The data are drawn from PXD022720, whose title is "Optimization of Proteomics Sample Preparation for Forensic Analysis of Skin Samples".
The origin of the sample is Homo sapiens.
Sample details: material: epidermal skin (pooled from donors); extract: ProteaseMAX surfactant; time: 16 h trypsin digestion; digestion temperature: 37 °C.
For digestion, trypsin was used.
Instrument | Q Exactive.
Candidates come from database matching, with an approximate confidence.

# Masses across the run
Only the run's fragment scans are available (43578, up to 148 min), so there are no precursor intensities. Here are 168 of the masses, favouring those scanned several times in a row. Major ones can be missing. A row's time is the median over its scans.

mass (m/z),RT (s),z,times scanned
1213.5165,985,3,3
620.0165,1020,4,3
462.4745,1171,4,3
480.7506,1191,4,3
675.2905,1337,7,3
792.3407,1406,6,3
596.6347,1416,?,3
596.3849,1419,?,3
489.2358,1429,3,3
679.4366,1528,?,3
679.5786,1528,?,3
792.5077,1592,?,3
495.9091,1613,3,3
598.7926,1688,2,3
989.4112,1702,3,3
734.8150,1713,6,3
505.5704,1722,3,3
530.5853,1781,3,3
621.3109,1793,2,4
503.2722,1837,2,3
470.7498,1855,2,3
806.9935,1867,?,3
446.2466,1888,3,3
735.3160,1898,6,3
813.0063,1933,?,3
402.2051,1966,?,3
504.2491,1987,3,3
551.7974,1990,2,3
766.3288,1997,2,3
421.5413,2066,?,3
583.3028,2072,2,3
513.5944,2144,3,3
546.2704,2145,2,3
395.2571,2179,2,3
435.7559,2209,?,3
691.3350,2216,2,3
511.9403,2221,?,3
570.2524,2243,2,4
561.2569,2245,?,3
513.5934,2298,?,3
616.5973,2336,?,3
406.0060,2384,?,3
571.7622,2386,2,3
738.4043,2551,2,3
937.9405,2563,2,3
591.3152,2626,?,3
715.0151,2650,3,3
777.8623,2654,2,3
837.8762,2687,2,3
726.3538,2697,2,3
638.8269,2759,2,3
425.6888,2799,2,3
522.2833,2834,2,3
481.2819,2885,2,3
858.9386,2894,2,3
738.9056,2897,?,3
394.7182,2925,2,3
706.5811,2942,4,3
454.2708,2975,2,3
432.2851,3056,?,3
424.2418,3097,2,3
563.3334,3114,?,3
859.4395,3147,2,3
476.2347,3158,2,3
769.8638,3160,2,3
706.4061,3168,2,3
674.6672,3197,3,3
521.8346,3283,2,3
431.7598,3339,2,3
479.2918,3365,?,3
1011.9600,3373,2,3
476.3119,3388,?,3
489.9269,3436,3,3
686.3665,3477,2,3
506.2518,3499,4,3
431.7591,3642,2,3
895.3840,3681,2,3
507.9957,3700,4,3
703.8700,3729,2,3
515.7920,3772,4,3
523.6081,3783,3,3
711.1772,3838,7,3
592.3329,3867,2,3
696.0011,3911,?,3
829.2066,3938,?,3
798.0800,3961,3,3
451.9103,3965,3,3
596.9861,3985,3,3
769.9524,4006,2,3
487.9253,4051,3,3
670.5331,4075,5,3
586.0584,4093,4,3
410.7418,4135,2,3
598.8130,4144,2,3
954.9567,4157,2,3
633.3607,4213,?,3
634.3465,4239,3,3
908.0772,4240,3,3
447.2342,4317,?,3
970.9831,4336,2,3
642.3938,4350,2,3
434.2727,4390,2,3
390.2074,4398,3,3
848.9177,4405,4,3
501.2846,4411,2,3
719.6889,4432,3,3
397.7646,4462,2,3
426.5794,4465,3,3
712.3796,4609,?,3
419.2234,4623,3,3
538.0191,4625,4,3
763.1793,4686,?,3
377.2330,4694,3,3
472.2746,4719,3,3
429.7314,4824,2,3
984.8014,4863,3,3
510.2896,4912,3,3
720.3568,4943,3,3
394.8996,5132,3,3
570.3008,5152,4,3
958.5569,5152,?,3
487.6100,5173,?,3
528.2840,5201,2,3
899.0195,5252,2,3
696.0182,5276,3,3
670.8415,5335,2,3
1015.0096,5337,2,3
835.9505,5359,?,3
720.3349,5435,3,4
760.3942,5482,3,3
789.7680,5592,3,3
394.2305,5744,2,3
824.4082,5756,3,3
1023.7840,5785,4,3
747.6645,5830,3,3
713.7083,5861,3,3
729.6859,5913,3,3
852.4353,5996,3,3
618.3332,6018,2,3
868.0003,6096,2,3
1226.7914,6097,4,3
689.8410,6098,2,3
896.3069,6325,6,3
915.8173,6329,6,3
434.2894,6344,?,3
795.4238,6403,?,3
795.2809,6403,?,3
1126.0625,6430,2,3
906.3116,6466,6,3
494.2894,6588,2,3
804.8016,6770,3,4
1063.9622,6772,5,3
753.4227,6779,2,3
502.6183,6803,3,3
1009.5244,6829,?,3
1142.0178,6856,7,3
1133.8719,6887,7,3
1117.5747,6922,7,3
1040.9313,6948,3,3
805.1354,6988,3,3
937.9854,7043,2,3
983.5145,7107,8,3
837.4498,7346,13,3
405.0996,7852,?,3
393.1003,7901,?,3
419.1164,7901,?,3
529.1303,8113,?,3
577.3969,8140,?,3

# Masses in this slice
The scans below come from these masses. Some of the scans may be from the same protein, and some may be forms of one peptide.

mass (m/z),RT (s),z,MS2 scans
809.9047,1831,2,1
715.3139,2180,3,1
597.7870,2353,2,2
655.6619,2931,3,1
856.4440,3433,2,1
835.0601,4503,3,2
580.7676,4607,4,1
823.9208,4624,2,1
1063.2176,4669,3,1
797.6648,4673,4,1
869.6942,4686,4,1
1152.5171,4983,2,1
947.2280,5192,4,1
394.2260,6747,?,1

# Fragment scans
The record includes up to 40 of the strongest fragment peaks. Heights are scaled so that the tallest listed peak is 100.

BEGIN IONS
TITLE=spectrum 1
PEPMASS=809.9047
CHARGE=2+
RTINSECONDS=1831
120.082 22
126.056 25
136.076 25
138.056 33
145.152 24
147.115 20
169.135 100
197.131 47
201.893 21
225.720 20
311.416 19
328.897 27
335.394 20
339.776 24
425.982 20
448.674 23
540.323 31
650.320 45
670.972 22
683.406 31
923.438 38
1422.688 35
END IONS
What each peak is:
147.115  y1
650.320  y8
923.438  y10
1422.688  y16
197.131  b2
169.135  a2
Rank 1: PVGTGGVQLC[Carbamidomethyl]GGGSTGSK (confidence 0.60); alternatively something else (confidence 0.40)
Protein: Corneodesmosin (CDSN, Q15517), if the peptide is right

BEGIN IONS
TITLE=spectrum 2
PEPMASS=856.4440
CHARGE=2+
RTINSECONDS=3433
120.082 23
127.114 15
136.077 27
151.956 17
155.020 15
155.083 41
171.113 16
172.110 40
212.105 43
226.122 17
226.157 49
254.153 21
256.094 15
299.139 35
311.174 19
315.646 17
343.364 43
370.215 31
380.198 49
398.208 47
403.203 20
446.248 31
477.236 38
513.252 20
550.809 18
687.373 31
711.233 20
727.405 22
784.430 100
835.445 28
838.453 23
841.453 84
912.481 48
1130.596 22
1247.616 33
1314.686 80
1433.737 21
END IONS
What each peak is:
477.236  y4
687.373  y6
784.430  y7
841.453  y8
1130.596  y11
1314.686  y13
299.139  b4
398.208  b5
380.198  b5-18
370.215  a5
155.083  PG internal
226.122  AGP internal
254.153  PGV internal
403.203  PSFA internal
120.082  imm F
Rank 1: GSPGVPSFAAGPPISE[Carbamidomethyl]GK (confidence 0.35); alternatively something else (confidence 0.65)
Protein: Corneodesmosin (CDSN, Q15517), if the peptide is right

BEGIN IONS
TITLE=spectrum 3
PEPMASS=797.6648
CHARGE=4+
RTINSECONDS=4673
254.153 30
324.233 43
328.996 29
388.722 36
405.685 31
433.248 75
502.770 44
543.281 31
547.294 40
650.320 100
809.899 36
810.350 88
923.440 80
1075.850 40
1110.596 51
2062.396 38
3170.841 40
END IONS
What each peak is:
650.320  y8
810.350  y9
923.440  y10
324.233  b3
1110.596  b12
254.153  PVG internal
Rank 1: PIIPSQSAASSAIAFQPVGTGGVQLC[Carbamidomethyl]GGGSTGSK (confidence 0.60); alternatively something else (confidence 0.40)
Protein: Corneodesmosin (CDSN, Q15517), if the peptide is right

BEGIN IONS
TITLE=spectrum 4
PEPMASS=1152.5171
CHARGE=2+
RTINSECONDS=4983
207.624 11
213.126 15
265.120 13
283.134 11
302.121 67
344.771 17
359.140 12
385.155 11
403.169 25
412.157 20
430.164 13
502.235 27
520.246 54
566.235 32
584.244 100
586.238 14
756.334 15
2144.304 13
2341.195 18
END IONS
What each peak is:
283.134  y2
430.164  y3
584.244  y5
756.334  b7
265.120  y2-18
412.157  y3-18
566.235  y5-18
Rank 1: SYGGYEVVGGSSDSYLVPGM[Oxidation]TY (confidence 0.55); alternatively something else (confidence 0.45)
Protein: Corneodesmosin (CDSN, Q15517), if the peptide is right

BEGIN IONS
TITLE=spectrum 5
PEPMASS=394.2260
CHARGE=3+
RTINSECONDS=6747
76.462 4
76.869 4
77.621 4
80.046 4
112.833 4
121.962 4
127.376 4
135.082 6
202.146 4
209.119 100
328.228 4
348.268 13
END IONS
What each peak is: nothing assigned
Rank 1: no reliable match

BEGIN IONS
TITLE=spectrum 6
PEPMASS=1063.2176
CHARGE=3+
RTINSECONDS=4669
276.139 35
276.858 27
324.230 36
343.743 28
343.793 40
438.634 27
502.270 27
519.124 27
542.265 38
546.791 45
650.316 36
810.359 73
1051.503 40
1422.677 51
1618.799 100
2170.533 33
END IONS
What each peak is:
650.316  y8
1051.503  y11
1422.677  y16
1618.799  y18
324.230  b3
542.265  PSQSAA internal
Rank 1: PIIPSQSAASSAIAFQPVGTGGVQLC[Carbamidomethyl]GGGSTGSK (confidence 0.60); alternatively something else (confidence 0.40)
Protein: Corneodesmosin (CDSN, Q15517), if the peptide is right

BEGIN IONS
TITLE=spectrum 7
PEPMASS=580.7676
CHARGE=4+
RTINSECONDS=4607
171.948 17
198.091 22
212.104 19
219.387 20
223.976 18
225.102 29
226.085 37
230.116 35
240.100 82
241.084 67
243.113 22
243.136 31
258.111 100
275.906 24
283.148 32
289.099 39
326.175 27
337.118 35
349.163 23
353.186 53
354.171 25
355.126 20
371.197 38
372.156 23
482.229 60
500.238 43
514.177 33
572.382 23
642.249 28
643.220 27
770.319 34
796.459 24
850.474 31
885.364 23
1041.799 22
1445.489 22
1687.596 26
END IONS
What each peak is: nothing assigned
Rank 1: unassigned

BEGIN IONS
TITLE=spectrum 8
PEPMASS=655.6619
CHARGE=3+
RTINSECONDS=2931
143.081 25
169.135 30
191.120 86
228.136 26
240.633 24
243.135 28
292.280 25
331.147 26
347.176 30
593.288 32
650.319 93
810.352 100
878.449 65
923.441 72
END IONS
What each peak is:
650.319  y8
810.352  y9
923.441  y10
347.176  b3
191.120  a2
228.136  VQ internal
331.147  LC[Carbamidomethyl]G internal
Rank 1: AFQPVGTGGVQLC[Carbamidomethyl]GGGSTGSK (confidence 0.90)
Protein: Corneodesmosin (CDSN, Q15517)

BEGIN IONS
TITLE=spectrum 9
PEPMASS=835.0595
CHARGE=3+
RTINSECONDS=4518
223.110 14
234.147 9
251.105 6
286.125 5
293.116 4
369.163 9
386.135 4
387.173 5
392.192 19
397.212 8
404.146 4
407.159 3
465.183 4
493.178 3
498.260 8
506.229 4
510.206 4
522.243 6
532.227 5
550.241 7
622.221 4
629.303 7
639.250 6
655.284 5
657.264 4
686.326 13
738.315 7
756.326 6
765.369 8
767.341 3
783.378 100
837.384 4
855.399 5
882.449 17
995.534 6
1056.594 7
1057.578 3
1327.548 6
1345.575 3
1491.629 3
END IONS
What each peak is:
234.147  y2
397.212  y3
498.260  y4
629.303  y5
686.326  y6
783.378  y7
392.192  y7^2
882.449  y8
995.534  y9
251.105  b2
657.264  b6
756.326  b7
855.399  b8
1345.575  b14
765.369  y7-18
510.206  b5-18
639.250  b6-18
738.315  b7-18
837.384  b8-18
1327.548  b14-18
223.110  a2
286.125  PGM internal
293.116  YE internal
387.173  PGMT internal
407.159  GGYE internal
550.241  PGMTY internal
Rank 1: SYGGYEVVGGSSDSYLVPGMTYSK (confidence 0.99)
Protein: Corneodesmosin (CDSN, Q15517)

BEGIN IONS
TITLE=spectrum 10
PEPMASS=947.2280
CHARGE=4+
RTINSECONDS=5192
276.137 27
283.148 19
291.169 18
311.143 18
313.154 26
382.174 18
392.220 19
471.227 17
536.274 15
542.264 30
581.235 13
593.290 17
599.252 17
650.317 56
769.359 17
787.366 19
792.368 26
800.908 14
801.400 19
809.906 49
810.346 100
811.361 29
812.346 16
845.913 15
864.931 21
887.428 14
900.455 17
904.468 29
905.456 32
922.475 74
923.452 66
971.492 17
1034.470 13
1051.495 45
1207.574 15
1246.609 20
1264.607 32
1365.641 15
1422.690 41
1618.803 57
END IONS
What each peak is:
291.169  y3
392.220  y4
536.274  y6
593.290  y7
650.317  y8
810.346  y9
1051.495  y11
1207.574  y13
1264.607  y14
1365.641  y15
1422.690  y16
1618.803  y18
809.906  y18^2
311.143  b2
599.252  b5
922.475  b8
1034.470  y11-17
1246.609  y14-18
800.908  y18-18^2
801.400  y18-17^2
864.931  y19-18^2
581.235  b5-18
792.368  b7-17
904.468  b8-18
905.456  b8-17
283.148  a2
276.137  FQ internal
313.154  PSQ internal
471.227  PSQSA internal
542.264  PSQSAA internal
Rank 1: YFSSNPIIPSQSAASSAIAFQPVGTGGVQLC[Carbamidomethyl]GGGSTGSK (confidence 0.90)
Protein: Corneodesmosin (CDSN, Q15517)

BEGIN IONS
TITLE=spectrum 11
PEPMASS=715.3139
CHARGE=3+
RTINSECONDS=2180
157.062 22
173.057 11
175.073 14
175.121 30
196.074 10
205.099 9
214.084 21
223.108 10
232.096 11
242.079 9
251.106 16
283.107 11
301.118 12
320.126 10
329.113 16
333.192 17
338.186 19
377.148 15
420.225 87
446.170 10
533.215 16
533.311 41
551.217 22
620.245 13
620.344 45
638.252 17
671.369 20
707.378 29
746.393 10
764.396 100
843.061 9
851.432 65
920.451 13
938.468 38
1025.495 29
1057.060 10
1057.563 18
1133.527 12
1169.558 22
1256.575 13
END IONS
What each peak is:
175.121  y1
333.192  y3
420.225  y4
533.311  y5
620.344  y6
707.378  y7
764.396  y8
851.432  y9
938.468  y10
1025.495  y11
1169.558  y13
1256.575  y14
173.057  b2
551.217  b6
638.252  b7
746.393  y8-18
920.451  y10-18
242.079  b3-18
329.113  b4-18
620.245  b7-18
232.096  a3
157.062  SS-18 internal
175.073  SS internal
205.099  GF internal
251.106  SY internal
Rank 1: GDSSGFSSYSGSSSSGSSISSAR (confidence 0.99)
Protein: Corneodesmosin (CDSN, Q15517)

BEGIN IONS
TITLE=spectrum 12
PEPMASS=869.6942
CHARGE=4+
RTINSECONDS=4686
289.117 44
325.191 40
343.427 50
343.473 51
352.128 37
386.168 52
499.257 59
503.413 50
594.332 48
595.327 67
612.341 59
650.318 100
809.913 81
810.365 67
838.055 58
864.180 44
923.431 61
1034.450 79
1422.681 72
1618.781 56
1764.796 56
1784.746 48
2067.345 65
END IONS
Against scan 10, this peptide measures about 310.14 Da lighter. The peaks in common include scan 10's y8, y16 and y18^2. Moved by the same mass: that scan's b5 to 289.117 (b3 here), b8 to 612.341 (b6 here).
What each peak is:
650.318  y8
923.431  y10
1422.681  y16
809.913  y18^2
289.117  b3
386.168  b4
499.257  b5
612.341  b6
594.332  b6-18
325.191  NPI internal
Rank 1: SSNPIIPSQSAASSAIAFQPVGTGGVQLC[Carbamidomethyl]GGGSTGSK (confidence 0.60); alternatively something else (confidence 0.40)
Protein: Corneodesmosin (CDSN, Q15517), if the peptide is right

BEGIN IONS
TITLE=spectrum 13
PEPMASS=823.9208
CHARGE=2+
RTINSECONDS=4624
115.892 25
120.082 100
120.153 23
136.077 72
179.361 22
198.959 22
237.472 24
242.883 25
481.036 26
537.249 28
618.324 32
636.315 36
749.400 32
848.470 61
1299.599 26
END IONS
What each peak is:
537.249  b5
636.315  b6
749.400  b7
848.470  b8
120.082  imm F
136.077  imm Y
Rank 1: NLDHGVLVVGYGFEGA (confidence 0.85); alternatively something else (confidence 0.15)
Protein: Cathepsin L2 (CTSV, O60911)

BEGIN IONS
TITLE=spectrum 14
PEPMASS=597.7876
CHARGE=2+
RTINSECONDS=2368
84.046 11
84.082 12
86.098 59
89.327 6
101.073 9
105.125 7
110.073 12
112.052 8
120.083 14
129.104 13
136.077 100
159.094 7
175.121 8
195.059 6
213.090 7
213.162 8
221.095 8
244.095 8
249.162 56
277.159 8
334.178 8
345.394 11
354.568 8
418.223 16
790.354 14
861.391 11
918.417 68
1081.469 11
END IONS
What each peak is:
175.121  y1
418.223  y3
790.354  y6
861.391  y7
918.417  y8
1081.469  y9
277.159  b2
334.178  b3
249.162  a2
221.095  YG internal
244.095  NE internal
84.046  imm E-18
86.098  imm L/I
136.077  imm Y
159.094  imm W
Rank 1: LYGANEEGWR (confidence 0.99)
Protein: Cathepsin L2 (CTSV, O60911)

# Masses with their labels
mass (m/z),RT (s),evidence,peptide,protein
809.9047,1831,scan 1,PVGTGGVQLC[Carbamidomethyl]GGGSTGSK (uncertain),"CDSN, if the peptide is right"
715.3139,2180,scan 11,GDSSGFSSYSGSSSSGSSISSAR,CDSN
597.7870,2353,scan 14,LYGANEEGWR,CTSV
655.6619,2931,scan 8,AFQPVGTGGVQLC[Carbamidomethyl]GGGSTGSK,CDSN
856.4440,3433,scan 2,GSPGVPSFAAGPPISE[Carbamidomethyl]GK (only a guess),"CDSN, if the peptide is right"
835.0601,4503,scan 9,SYGGYEVVGGSSDSYLVPGMTYSK,CDSN
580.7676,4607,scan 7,unknown,-
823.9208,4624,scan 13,NLDHGVLVVGYGFEGA,CTSV
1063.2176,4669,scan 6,PIIPSQSAASSAIAFQPVGTGGVQLC[Carbamidomethyl]GGGSTGSK (uncertain),"CDSN, if the peptide is right"
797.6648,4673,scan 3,PIIPSQSAASSAIAFQPVGTGGVQLC[Carbamidomethyl]GGGSTGSK (uncertain),"CDSN, if the peptide is right"
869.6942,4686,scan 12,SSNPIIPSQSAASSAIAFQPVGTGGVQLC[Carbamidomethyl]GGGSTGSK (uncertain),"CDSN, if the peptide is right"
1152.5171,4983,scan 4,SYGGYEVVGGSSDSYLVPGM[Oxidation]TY (uncertain),"CDSN, if the peptide is right"
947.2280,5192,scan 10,YFSSNPIIPSQSAASSAIAFQPVGTGGVQLC[Carbamidomethyl]GGGSTGSK,CDSN
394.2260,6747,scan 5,unknown,-

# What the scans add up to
- Scans 8, 9, 10 and 11: 4 peptides of Corneodesmosin (CDSN, Q15517). These scans cover residues 60-82, 292-315 and 350-388 of its 529 residues. Scans 1, 2, 3, 4, 6 and 12 may belong here too.
- Scans 13 and 14: 2 peptides of Cathepsin L2 (CTSV, O60911). These scans cover residues 39-48 and 274-289 of its 334 residues.